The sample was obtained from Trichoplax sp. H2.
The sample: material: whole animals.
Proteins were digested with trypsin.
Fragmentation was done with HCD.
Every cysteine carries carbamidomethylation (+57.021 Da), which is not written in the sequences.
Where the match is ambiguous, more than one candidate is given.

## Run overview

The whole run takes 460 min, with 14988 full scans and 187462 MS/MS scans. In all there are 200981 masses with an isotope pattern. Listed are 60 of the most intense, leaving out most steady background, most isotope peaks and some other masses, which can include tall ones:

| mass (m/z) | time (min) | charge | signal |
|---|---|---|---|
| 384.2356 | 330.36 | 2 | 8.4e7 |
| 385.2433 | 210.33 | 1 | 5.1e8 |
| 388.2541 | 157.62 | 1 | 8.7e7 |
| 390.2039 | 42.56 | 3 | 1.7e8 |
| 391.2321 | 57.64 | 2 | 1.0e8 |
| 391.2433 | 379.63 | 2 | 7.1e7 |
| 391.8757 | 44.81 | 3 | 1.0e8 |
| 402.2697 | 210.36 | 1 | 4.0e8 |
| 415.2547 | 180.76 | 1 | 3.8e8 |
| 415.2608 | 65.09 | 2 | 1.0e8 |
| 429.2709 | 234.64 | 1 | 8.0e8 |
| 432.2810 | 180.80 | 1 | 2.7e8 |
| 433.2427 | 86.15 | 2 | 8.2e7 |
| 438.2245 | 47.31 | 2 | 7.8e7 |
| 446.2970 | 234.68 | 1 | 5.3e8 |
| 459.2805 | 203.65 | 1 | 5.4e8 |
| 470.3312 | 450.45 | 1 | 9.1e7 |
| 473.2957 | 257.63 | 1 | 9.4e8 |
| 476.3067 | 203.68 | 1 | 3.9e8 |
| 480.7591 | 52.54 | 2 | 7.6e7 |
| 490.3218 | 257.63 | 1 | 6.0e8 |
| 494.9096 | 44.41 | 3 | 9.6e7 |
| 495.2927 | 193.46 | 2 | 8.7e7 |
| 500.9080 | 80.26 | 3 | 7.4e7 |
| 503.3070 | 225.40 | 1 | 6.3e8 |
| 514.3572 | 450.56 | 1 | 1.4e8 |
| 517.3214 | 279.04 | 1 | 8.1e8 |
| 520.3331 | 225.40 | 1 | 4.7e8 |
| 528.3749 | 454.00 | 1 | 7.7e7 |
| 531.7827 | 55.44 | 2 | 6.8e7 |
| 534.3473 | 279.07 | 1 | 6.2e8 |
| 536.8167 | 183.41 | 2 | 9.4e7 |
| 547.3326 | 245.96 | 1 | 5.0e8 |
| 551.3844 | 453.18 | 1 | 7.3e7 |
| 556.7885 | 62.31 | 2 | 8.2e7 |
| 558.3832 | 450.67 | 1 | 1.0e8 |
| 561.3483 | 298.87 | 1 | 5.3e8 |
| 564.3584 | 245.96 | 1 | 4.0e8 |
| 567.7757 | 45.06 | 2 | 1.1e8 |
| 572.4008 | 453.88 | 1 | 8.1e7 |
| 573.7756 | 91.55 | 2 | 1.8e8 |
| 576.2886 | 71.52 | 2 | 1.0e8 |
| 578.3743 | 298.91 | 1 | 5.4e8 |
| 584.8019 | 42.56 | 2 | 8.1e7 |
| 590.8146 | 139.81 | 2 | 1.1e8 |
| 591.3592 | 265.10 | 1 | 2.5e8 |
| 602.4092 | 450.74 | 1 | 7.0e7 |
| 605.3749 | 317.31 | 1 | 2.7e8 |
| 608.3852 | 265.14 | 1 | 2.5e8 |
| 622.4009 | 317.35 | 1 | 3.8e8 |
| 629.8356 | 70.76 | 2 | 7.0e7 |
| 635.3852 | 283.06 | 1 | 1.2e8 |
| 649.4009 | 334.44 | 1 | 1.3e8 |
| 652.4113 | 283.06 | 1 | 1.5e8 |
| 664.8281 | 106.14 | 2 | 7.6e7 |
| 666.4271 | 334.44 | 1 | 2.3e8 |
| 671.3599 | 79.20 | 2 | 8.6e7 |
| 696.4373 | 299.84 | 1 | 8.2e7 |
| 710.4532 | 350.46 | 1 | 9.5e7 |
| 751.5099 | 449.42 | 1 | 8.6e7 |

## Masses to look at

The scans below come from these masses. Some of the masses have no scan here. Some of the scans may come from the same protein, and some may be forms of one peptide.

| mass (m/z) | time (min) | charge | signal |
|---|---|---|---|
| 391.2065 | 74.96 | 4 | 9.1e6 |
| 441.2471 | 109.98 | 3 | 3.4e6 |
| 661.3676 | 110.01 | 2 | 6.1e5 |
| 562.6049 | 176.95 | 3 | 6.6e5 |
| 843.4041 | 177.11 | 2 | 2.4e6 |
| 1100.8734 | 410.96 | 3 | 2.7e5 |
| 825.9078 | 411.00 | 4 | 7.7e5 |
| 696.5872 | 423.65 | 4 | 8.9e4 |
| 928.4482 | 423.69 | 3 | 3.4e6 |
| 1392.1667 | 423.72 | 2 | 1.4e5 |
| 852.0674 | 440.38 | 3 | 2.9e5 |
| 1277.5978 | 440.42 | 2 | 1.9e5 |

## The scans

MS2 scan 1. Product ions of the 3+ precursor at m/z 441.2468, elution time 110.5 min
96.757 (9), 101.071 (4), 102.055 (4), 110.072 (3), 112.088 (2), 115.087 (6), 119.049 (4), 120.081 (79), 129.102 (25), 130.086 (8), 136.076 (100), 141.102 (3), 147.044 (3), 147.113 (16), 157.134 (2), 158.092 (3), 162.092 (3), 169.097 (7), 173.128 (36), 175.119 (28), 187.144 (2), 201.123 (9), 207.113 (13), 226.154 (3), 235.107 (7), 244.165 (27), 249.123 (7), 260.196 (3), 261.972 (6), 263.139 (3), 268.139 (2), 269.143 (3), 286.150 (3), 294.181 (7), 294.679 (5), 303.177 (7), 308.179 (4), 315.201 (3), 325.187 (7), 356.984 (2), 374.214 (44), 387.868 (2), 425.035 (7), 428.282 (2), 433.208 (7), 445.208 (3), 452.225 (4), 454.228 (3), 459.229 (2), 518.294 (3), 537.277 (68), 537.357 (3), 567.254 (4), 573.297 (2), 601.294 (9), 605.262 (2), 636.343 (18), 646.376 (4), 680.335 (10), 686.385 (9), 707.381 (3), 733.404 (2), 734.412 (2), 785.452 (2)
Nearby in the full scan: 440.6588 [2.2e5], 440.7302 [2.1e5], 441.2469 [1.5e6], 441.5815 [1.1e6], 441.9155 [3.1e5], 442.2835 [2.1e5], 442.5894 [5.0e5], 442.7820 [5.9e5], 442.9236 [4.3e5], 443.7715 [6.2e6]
Peptide: IKEFPAVYAQR (almost certain, 99%)
Source protein: Thioredoxin domain-containing protein (TRIADDRAFT_60230, B3S7N1, Trichoplax adhaerens)
Interpreted peaks: 175.12 is y1 +R; 303.18 is y2 +Q; 374.21 is y3 +A; 537.28 is y4 +Y; 269.14 is y4^2+; 636.34 is y5 +V; 707.38 is y6 +A; 518.29 is b4; 308.18 is b5^2+ +P; 686.39 is b6 +A; 785.45 is b7 +V; 158.09 is y1-NH3; 286.15 is y2-NH3; 141.10 is internal PA-CO; 169.10 is internal PA; 207.11 is internal YA-CO; 235.11 is internal YA; 263.14 is internal VY; 445.21 is internal EFPA; 101.07 is Q immonium; 102.06 is E immonium; 112.09 is R-NH3 immonium; 120.08 is F immonium; 136.08 is Y immonium

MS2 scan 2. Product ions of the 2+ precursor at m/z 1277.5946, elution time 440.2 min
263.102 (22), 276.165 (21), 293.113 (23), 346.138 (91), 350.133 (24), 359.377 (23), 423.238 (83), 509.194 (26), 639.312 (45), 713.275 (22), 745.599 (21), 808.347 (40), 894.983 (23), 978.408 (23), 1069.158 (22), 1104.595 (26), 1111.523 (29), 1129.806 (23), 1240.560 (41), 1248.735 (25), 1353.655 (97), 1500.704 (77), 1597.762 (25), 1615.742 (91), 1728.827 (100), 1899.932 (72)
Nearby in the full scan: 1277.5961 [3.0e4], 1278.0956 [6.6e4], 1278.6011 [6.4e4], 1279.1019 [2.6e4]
Peptide: DFTYEGILDFIEEETLTDFTR (almost certain, 99%)
Source protein: Thioredoxin domain-containing protein (TRIADDRAFT_60230, B3S7N1, Trichoplax adhaerens)
Interpreted peaks: 276.17 is y2 +TR; 423.24 is y3 +F; 639.31 is y5 +TD; 1111.52 is y9; 1240.56 is y10 +E; 1353.66 is y11 +I; 1500.70 is y12 +F; 1615.74 is y13 +D; 1728.83 is y14 +L; 263.10 is b2 +DF; 713.28 is b6; 346.14 is b3-H2O; 509.19 is b4-H2O; 808.35 is b7-H2O; 293.11 is internal YE; 350.13 is internal YEG

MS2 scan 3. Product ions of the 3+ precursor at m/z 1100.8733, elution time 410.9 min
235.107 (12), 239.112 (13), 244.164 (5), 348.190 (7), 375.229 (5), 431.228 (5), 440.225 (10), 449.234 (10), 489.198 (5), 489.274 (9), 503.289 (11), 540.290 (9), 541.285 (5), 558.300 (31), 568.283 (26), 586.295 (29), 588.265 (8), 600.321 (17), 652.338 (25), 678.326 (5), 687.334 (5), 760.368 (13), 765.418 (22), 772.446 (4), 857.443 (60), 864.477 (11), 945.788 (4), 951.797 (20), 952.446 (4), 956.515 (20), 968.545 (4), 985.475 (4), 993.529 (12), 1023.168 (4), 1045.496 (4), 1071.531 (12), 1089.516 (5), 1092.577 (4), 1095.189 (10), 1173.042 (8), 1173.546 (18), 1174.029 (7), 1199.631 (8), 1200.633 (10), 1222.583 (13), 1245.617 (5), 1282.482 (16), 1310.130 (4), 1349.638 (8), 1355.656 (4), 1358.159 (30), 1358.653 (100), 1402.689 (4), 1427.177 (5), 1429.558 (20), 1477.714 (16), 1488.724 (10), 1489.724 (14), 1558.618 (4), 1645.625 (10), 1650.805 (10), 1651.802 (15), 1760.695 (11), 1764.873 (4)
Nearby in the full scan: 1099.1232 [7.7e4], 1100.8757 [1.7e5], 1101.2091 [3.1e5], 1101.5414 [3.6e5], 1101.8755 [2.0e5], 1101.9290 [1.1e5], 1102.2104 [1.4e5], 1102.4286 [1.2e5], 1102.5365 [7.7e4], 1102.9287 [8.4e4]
Peptide: SFITHPEFDVVTYLYSSDKDVPQETNLR (almost certain, 99%)
Source protein: Thioredoxin domain-containing protein (TRIADDRAFT_60230, B3S7N1, Trichoplax adhaerens)
Interpreted peaks: 503.29 is y4; 857.44 is y7 +PQE; 956.52 is y8 +V; 1071.53 is y9 +D; 1199.63 is y10 +K; 600.32 is y10^2+; 1488.72 is y13 +SSD; 1651.80 is y14 +Y; 1764.87 is y15 +L; 1358.16 is y23^2+; 235.11 is b2 +SF; 348.19 is b3 +I; 449.23 is b4 +T; 586.30 is b5 +H; 1173.55 is b10; 687.33 is b12^2+ +VT; 1173.04 is b20^2+; 1222.58 is b21^2+ +V; 1349.64 is y23-NH3^2+; 431.23 is b4-H2O; 568.28 is b5-H2O; 1355.66 is b12-H2O; 678.33 is b12-H2O^2+; 558.30 is a5; 1095.19 is precursor-NH3^3+; 1650.81 is precursor^2+; 239.11 is internal TH; 489.20 is internal PEFD; 588.27 is internal PEFDV; 1200.63 is y10 isotope; 1489.72 is y13 isotope

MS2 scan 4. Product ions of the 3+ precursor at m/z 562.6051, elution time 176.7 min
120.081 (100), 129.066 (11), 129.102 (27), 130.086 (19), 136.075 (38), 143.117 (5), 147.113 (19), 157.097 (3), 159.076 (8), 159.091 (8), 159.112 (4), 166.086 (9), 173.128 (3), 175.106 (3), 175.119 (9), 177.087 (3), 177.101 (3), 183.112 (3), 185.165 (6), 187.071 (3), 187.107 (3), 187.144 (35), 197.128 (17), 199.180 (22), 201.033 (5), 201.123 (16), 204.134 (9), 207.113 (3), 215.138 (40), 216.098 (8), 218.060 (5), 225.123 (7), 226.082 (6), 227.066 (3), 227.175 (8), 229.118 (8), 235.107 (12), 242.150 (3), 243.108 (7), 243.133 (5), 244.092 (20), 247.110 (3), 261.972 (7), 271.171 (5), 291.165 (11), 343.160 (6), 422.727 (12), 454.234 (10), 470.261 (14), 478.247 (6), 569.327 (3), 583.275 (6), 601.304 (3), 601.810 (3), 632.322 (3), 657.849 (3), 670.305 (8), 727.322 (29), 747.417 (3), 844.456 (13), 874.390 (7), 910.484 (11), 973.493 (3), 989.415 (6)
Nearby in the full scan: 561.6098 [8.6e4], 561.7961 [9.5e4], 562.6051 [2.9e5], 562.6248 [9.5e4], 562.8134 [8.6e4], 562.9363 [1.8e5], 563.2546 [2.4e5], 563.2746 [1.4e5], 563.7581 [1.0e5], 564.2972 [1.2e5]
Peptide: IIQDVQDFGSEYSGK (almost certain, 99%)
Source protein: Thioredoxin domain-containing protein (TRIADDRAFT_60230, B3S7N1, Trichoplax adhaerens)
Interpreted peaks: 147.11 is y1 +K; 204.13 is y2 +G; 291.17 is y3 +S; 454.23 is y4 +Y; 583.28 is y5 +E; 670.31 is y6 +S; 727.32 is y7 +G; 874.39 is y8 +F; 989.42 is y9 +D; 227.18 is b2 +II; 470.26 is b4 +QD; 569.33 is b5 +V; 129.10 is y1-H2O; 130.09 is y1-NH3; 187.11 is y2-NH3; 199.18 is a2; 216.10 is internal QD-CO; 242.15 is internal IQ; 244.09 is internal QD; 343.16 is internal QDV; 120.08 is F immonium; 136.08 is Y immonium

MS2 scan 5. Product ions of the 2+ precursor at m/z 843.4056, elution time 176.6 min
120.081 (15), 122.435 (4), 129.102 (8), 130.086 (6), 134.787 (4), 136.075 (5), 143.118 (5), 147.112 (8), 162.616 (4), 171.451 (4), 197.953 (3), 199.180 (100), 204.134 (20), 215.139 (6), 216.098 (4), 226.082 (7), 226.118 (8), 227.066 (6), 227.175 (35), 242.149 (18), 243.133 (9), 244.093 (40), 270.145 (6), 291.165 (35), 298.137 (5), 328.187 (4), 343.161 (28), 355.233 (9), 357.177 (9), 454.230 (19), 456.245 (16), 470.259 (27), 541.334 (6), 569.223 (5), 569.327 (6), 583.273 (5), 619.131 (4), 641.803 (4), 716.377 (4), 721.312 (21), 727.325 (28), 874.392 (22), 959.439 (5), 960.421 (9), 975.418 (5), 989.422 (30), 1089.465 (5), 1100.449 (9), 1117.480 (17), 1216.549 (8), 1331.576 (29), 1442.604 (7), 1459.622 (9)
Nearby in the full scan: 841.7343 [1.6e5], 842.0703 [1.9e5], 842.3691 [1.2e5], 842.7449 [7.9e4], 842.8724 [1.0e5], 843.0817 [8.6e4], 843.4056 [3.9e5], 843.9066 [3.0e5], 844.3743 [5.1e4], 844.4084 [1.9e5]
Same neutral mass as scan 4, at another charge and at about the same time. Recurring here: scan 4's y1, y2, y3, y4, y5, y7, y8 and y9.
Peptide: IIQDVQDFGSEYSGK (almost certain, 99%)
Source protein: Thioredoxin domain-containing protein (TRIADDRAFT_60230, B3S7N1, Trichoplax adhaerens)
Interpreted peaks: 147.11 is y1 +K; 204.13 is y2 +G; 291.17 is y3 +S; 454.23 is y4 +Y; 583.27 is y5 +E; 727.33 is y7 +GS; 874.39 is y8 +F; 989.42 is y9 +D; 1117.48 is y10 +Q; 1216.55 is y11 +V; 1331.58 is y12 +D; 1459.62 is y13 +Q; 227.18 is b2 +II; 355.23 is b3 +Q; 470.26 is b4 +D; 569.33 is b5 +V; 129.10 is y1-H2O; 130.09 is y1-NH3; 1100.45 is y10-NH3; 1442.60 is y13-NH3; 721.31 is y13-H2O^2+; 199.18 is a2; 541.33 is a5; 216.10 is internal QD-CO; 242.15 is internal IQ; 244.09 is internal QD; 343.16 is internal QDV; 357.18 is internal IQD; 456.25 is internal IQDV; 120.08 is F immonium; 136.08 is Y immonium

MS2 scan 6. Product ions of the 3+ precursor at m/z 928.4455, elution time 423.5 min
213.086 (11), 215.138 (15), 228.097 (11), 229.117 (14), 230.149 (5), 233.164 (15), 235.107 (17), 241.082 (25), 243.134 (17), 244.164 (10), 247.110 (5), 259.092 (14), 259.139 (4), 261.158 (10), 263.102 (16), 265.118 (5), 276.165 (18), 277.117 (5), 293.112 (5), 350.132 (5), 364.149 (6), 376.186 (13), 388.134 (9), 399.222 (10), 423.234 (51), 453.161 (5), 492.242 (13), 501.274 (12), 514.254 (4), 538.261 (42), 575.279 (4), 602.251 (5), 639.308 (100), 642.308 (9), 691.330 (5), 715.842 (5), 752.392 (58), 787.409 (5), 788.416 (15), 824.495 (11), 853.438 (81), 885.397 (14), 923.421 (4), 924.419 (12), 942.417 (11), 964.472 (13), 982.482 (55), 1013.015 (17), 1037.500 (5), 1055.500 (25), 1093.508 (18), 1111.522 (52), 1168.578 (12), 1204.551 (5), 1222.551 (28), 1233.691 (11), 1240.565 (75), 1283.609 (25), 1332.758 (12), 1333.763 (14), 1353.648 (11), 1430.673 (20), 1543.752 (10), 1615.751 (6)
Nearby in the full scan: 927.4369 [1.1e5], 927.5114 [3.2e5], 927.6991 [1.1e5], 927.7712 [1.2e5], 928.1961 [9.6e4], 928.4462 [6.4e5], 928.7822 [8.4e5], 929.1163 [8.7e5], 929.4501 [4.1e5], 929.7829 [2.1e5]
Against scan 2, the neutral mass is about 229.14 Da heavier. Shared peaks include scan 2's y2, y3, y5, y9, y10, y11 and y13. Shifted by that mass: that scan's b2 to 492.24 (b4 here), b6 to 942.42 (b8 here).
Peptide: TKDFTYEGILDFIEEETLTDFTR (almost certain, 99%)
Source protein: Thioredoxin domain-containing protein (TRIADDRAFT_60230, B3S7N1, Trichoplax adhaerens)
Interpreted peaks: 276.17 is y2 +TR; 423.23 is y3 +F; 538.26 is y4 +D; 639.31 is y5 +T; 752.39 is y6 +L; 853.44 is y7 +T; 982.48 is y8 +E; 1111.52 is y9 +E; 1240.57 is y10 +E; 1353.65 is y11 +I; 1615.75 is y13 +DF; 230.15 is b2 +TK; 492.24 is b4 +DF; 885.40 is b7 +TYE; 942.42 is b8 +G; 1055.50 is b9 +I; 1168.58 is b10 +L; 1283.61 is b11 +D; 642.31 is b11^2+; 1430.67 is b12 +F; 715.84 is b12^2+; 1543.75 is b13 +I; 259.14 is y2-NH3; 964.47 is y8-H2O; 1093.51 is y9-H2O; 1222.55 is y10-H2O; 575.28 is b5-H2O; 1037.50 is b9-H2O; 215.14 is internal TL; 229.12 is internal LD; 233.16 is internal FI-CO; 235.11 is internal DF-CO; 241.08 is internal EE-H2O; 243.13 is internal IE; 259.09 is internal EE; 261.16 is internal FI; 263.10 is internal DF; 265.12 is internal TY; 293.11 is internal YE; 350.13 is internal YEG; 364.15 is internal DFT; 376.19 is internal LDF; 388.13 is internal EEE; 399.22 is internal GILD

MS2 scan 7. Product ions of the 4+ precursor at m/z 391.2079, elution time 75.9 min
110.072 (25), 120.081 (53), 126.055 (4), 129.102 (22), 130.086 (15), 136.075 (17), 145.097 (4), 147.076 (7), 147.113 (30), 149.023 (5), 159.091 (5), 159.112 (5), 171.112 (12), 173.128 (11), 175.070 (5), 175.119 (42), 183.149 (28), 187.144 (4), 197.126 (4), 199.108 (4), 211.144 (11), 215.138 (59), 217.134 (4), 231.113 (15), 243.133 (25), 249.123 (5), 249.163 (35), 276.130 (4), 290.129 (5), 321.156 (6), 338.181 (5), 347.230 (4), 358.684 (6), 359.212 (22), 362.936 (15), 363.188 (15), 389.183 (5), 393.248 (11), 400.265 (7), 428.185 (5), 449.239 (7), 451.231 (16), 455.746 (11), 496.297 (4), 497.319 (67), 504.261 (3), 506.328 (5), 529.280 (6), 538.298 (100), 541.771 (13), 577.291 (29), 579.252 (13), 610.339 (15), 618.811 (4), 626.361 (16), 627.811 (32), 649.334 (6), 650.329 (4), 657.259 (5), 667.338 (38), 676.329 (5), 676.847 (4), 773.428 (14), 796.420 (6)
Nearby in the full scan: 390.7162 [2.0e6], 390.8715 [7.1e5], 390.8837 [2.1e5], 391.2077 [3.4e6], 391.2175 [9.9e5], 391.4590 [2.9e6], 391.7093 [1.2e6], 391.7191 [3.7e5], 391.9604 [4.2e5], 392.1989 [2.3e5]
Peptide: LPPTAGDHFEPPKR (almost certain, 99%)
Source protein: Thioredoxin domain-containing protein (TRIADDRAFT_60230, B3S7N1, Trichoplax adhaerens)
Interpreted peaks: 175.12 is y1 +R; 400.27 is y3 +PK; 497.32 is y4 +P; 249.16 is y4^2+; 626.36 is y5 +E; 773.43 is y6 +F; 455.75 is y7^2+ +H; 541.77 is y9^2+ +GD; 577.29 is y10^2+ +A; 627.81 is y11^2+ +T; 451.23 is y12^3+ +P; 362.94 is y13^4+ +P; 211.14 is b2 +LP; 504.26 is y8-H2O^2+; 618.81 is y11-H2O^2+; 667.34 is y12-H2O^2+; 183.15 is a2; 171.11 is internal PT-CO; 199.11 is internal PT; 579.25 is internal PTAGDH; 110.07 is H immonium; 120.08 is F immonium; 363.19 is y13^4+ isotope

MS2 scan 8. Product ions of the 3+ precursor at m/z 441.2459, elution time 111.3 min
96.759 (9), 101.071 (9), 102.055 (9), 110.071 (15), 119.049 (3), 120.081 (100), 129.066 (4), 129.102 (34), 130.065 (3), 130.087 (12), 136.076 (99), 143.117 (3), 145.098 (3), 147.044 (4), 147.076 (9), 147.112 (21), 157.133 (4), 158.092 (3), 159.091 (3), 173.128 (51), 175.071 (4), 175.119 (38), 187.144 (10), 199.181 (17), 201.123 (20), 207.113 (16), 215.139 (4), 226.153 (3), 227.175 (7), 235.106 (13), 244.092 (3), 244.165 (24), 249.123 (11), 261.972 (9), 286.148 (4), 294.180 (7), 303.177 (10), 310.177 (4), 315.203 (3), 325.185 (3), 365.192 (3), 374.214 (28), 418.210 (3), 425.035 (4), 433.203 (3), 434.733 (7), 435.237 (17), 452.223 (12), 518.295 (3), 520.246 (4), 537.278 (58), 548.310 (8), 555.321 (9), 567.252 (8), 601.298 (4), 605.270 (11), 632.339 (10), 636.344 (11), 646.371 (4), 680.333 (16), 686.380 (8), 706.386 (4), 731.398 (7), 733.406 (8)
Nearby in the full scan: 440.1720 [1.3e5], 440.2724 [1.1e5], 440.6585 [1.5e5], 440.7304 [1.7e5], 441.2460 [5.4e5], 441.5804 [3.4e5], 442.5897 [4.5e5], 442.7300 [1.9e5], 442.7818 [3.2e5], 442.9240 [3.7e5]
Same precursor as scan 1. Recurring here: that scan's b4, b6, y1, y2, y3, y4 and y5.
Peptide: IKEFPAVYAQR (almost certain, 99%)
Source protein: Thioredoxin domain-containing protein (TRIADDRAFT_60230, B3S7N1, Trichoplax adhaerens)
Interpreted peaks: 175.12 is y1 +R; 303.18 is y2 +Q; 374.21 is y3 +A; 537.28 is y4 +Y; 636.34 is y5 +V; 518.30 is b4; 686.38 is b6 +PA; 158.09 is y1-NH3; 286.15 is y2-NH3; 520.25 is y4-NH3; 207.11 is internal YA-CO; 235.11 is internal YA; 101.07 is Q immonium; 102.06 is E immonium; 120.08 is F immonium; 136.08 is Y immonium

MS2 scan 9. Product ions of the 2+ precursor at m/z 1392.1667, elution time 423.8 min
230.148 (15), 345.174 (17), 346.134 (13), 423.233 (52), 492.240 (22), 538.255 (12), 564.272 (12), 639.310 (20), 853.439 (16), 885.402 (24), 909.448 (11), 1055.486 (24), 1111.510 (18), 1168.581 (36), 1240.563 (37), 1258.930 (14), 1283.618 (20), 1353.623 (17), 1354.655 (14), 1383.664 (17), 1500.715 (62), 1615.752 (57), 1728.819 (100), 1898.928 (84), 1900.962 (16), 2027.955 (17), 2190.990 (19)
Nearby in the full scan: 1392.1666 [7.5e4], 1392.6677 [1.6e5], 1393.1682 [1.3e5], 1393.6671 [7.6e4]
Same neutral mass as scan 6, at another charge and at about the same time. Recurring here: that scan's y3, y4, y5, y7, y9, y10, y11 and y13.
Peptide: TKDFTYEGILDFIEEETLTDFTR (almost certain, 99%)
Source protein: Thioredoxin domain-containing protein (TRIADDRAFT_60230, B3S7N1, Trichoplax adhaerens)
Interpreted peaks: 423.23 is y3 +FTR; 538.26 is y4 +D; 639.31 is y5 +T; 853.44 is y7 +TL; 1111.51 is y9 +EE; 1240.56 is y10 +E; 1353.62 is y11 +I; 1500.72 is y12 +F; 1615.75 is y13 +D; 1728.82 is y14 +L; 1898.93 is y16 +GI; 2027.96 is y17 +E; 2190.99 is y18 +Y; 230.15 is b2 +TK; 345.17 is b3 +D; 492.24 is b4 +F; 885.40 is b7 +TYE; 1055.49 is b9 +GI; 1168.58 is b10 +L; 1283.62 is b11 +D; 1383.66 is precursor-NH3^2+

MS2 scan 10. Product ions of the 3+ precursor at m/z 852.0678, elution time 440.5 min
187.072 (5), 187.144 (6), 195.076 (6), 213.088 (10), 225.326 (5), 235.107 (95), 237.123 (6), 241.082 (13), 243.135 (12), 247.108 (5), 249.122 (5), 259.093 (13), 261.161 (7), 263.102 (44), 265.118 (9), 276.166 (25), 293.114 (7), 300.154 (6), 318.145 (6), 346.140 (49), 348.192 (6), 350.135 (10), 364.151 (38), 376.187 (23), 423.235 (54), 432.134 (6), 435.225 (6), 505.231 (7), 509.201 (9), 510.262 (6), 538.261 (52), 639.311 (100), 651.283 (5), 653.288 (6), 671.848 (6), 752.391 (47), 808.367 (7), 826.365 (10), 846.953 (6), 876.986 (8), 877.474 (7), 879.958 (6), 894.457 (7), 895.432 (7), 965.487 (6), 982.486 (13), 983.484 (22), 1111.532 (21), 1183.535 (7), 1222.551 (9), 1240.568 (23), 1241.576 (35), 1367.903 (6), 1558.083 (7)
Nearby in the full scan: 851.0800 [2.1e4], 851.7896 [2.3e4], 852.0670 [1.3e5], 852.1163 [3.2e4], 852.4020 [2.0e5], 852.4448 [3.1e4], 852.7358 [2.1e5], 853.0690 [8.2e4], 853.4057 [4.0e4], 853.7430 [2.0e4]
The same neutral mass as scan 2, at another charge and at about the same time. Shared peaks include scan 2's b2, y2, y3, y5, y9 and y10.
Peptide: DFTYEGILDFIEEETLTDFTR (almost certain, 99%)
Source protein: Thioredoxin domain-containing protein (TRIADDRAFT_60230, B3S7N1, Trichoplax adhaerens)
Interpreted peaks: 276.17 is y2 +TR; 423.24 is y3 +F; 538.26 is y4 +D; 639.31 is y5 +T; 752.39 is y6 +L; 982.49 is y8 +ET; 1111.53 is y9 +E; 1240.57 is y10 +E; 808.37 is y13^2+ +DFI; 263.10 is b2 +DF; 364.15 is b3 +T; 826.37 is b7; 1222.55 is y10-H2O; 346.14 is b3-H2O; 509.20 is b4-H2O; 1183.54 is b10-H2O; 235.11 is a2; 187.07 is internal EG; 237.12 is internal TY-CO; 241.08 is internal EE-H2O; 243.14 is internal IE; 247.11 is internal TY-H2O; 249.12 is internal FT; 259.09 is internal EE; 261.16 is internal FI; 265.12 is internal TY; 293.11 is internal YE; 300.15 is internal EGI; 350.14 is internal YEG; 376.19 is internal LDF; 505.23 is internal DFIE

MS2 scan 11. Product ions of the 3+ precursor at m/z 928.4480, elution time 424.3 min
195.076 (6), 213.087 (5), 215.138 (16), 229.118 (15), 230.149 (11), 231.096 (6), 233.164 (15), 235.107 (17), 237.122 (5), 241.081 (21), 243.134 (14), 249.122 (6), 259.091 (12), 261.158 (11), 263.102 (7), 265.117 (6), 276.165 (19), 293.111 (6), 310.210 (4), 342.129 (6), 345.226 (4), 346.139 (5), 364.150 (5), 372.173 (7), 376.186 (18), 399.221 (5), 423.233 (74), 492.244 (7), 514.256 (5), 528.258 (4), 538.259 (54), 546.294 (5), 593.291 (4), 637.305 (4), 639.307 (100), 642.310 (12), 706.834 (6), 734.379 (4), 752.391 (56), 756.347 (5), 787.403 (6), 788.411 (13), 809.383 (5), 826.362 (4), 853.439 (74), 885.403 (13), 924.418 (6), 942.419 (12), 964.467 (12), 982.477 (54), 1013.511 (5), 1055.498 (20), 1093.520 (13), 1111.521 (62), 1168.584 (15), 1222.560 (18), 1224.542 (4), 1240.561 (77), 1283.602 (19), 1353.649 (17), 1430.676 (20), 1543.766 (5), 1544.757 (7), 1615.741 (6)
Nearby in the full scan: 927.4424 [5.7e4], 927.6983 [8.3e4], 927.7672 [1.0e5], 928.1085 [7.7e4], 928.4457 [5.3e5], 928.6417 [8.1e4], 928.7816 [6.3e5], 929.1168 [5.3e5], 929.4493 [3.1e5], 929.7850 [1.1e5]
The same neutral mass as scan 9, in a different charge state. Recurring here: that scan's y3, y4, y5, y7, y9, y10, y11 and y13.
Peptide: TKDFTYEGILDFIEEETLTDFTR (almost certain, 99%)
Source protein: Thioredoxin domain-containing protein (TRIADDRAFT_60230, B3S7N1, Trichoplax adhaerens)
Interpreted peaks: 276.17 is y2 +TR; 423.23 is y3 +F; 538.26 is y4 +D; 639.31 is y5 +T; 752.39 is y6 +L; 853.44 is y7 +T; 982.48 is y8 +E; 1111.52 is y9 +E; 1240.56 is y10 +E; 1353.65 is y11 +I; 1615.74 is y13 +DF; 230.15 is b2 +TK; 492.24 is b4 +DF; 593.29 is b5 +T; 756.35 is b6 +Y; 885.40 is b7 +E; 942.42 is b8 +G; 1055.50 is b9 +I; 528.26 is b9^2+; 1168.58 is b10 +L; 1283.60 is b11 +D; 642.31 is b11^2+; 1430.68 is b12 +F; 1543.77 is b13 +I; 734.38 is y6-H2O; 964.47 is y8-H2O; 1093.52 is y9-H2O; 1222.56 is y10-H2O; 706.83 is b12-H2O^2+; 213.09 is internal ET-H2O; 215.14 is internal TL; 229.12 is internal LD; 231.10 is internal ET; 233.16 is internal FI-CO; 235.11 is internal DF-CO; 237.12 is internal TY-CO; 241.08 is internal EE-H2O; 243.13 is internal IE; 249.12 is internal FT; 259.09 is internal EE; 261.16 is internal FI; 263.10 is internal DF; 265.12 is internal TY; 293.11 is internal YE; 346.14 is internal DFT-H2O; 364.15 is internal DFT; 372.17 is internal IEE; 376.19 is internal LDF; 399.22 is internal GILD; 1544.76 is b13 isotope

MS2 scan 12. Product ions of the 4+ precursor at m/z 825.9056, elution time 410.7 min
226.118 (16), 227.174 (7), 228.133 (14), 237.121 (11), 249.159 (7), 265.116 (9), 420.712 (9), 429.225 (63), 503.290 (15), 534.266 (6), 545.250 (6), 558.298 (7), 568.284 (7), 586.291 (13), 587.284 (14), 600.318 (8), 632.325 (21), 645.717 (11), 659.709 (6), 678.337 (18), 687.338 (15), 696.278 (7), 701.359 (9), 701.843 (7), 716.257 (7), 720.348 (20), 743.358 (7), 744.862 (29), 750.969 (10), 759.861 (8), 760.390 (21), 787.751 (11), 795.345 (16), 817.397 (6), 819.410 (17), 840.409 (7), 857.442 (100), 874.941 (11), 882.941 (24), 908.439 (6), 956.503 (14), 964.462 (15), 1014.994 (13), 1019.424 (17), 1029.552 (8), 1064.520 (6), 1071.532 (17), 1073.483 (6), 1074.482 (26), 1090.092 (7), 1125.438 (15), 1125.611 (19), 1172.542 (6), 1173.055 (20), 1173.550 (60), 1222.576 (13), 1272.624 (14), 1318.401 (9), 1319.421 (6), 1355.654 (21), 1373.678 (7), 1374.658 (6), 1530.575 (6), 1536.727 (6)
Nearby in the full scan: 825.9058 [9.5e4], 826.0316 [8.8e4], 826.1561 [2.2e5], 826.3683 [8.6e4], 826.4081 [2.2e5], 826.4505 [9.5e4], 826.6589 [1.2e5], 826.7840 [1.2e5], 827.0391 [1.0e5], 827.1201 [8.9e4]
The same neutral mass as scan 3, in a different charge state and at about the same time. The peaks in common include scan 3's b12^2+, b20^2+, b21^2+, y4, y7, y8, y9 and y10^2+.
Peptide: SFITHPEFDVVTYLYSSDKDVPQETNLR (almost certain, 99%)
Source protein: Thioredoxin domain-containing protein (TRIADDRAFT_60230, B3S7N1, Trichoplax adhaerens)
Interpreted peaks: 503.29 is y4; 632.33 is y5 +E; 760.39 is y6 +Q; 857.44 is y7 +P; 429.23 is y7^2+; 956.50 is y8 +V; 1071.53 is y9 +D; 600.32 is y10^2+ +K; 701.36 is y12^2+ +SD; 744.86 is y13^2+ +S; 882.94 is y15^2+ +LY; 964.46 is y16^2+ +Y; 1014.99 is y17^2+ +T; 1064.52 is y18^2+ +V; 586.29 is b5; 1074.48 is b9; 1173.55 is b10 +V; 587.28 is b10^2+; 1272.62 is b11 +V; 1373.68 is b12 +T; 687.34 is b12^2+; 1536.73 is b13 +Y; 1173.06 is b20^2+; 1222.58 is b21^2+ +V; 743.36 is y6-NH3; 840.41 is y7-NH3; 420.71 is y7-NH3^2+; 817.40 is y14-H2O^2+; 568.28 is b5-H2O; 1355.65 is b12-H2O; 678.34 is b12-H2O^2+; 759.86 is b13-H2O^2+; 558.30 is a5; 226.12 is internal PQ; 228.13 is internal NL; 237.12 is internal TY-CO; 265.12 is internal TY

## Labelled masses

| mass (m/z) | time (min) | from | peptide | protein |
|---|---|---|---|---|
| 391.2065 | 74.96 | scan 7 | LPPTAGDHFEPPKR | Thioredoxin domain-containing protein (B3S7N1) |
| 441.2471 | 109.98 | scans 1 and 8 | IKEFPAVYAQR | Thioredoxin domain-containing protein (B3S7N1) |
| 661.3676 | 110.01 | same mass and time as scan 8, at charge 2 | IKEFPAVYAQR | Thioredoxin domain-containing protein (B3S7N1) |
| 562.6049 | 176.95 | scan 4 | IIQDVQDFGSEYSGK | Thioredoxin domain-containing protein (B3S7N1) |
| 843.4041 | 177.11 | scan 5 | IIQDVQDFGSEYSGK | Thioredoxin domain-containing protein (B3S7N1) |
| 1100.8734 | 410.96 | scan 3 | SFITHPEFDVVTYLYSSDKDVPQETNLR | Thioredoxin domain-containing protein (B3S7N1) |
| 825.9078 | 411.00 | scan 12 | SFITHPEFDVVTYLYSSDKDVPQETNLR | Thioredoxin domain-containing protein (B3S7N1) |
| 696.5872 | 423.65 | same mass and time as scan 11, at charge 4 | TKDFTYEGILDFIEEETLTDFTR | Thioredoxin domain-containing protein (B3S7N1) |
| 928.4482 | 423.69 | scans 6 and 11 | TKDFTYEGILDFIEEETLTDFTR | Thioredoxin domain-containing protein (B3S7N1) |
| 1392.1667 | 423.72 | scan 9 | TKDFTYEGILDFIEEETLTDFTR | Thioredoxin domain-containing protein (B3S7N1) |
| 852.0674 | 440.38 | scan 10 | DFTYEGILDFIEEETLTDFTR | Thioredoxin domain-containing protein (B3S7N1) |
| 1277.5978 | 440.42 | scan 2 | DFTYEGILDFIEEETLTDFTR | Thioredoxin domain-containing protein (B3S7N1) |

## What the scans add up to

- Scans 1, 2, 3, 4, 5, 6, 7, 8, 9, 10, 11 and 12: 6 peptides of Thioredoxin domain-containing protein (TRIADDRAFT_60230, B3S7N1, Trichoplax adhaerens). These scans cover residues 211-225, 249-259, 347-374 and 388-424 of its 929 residues.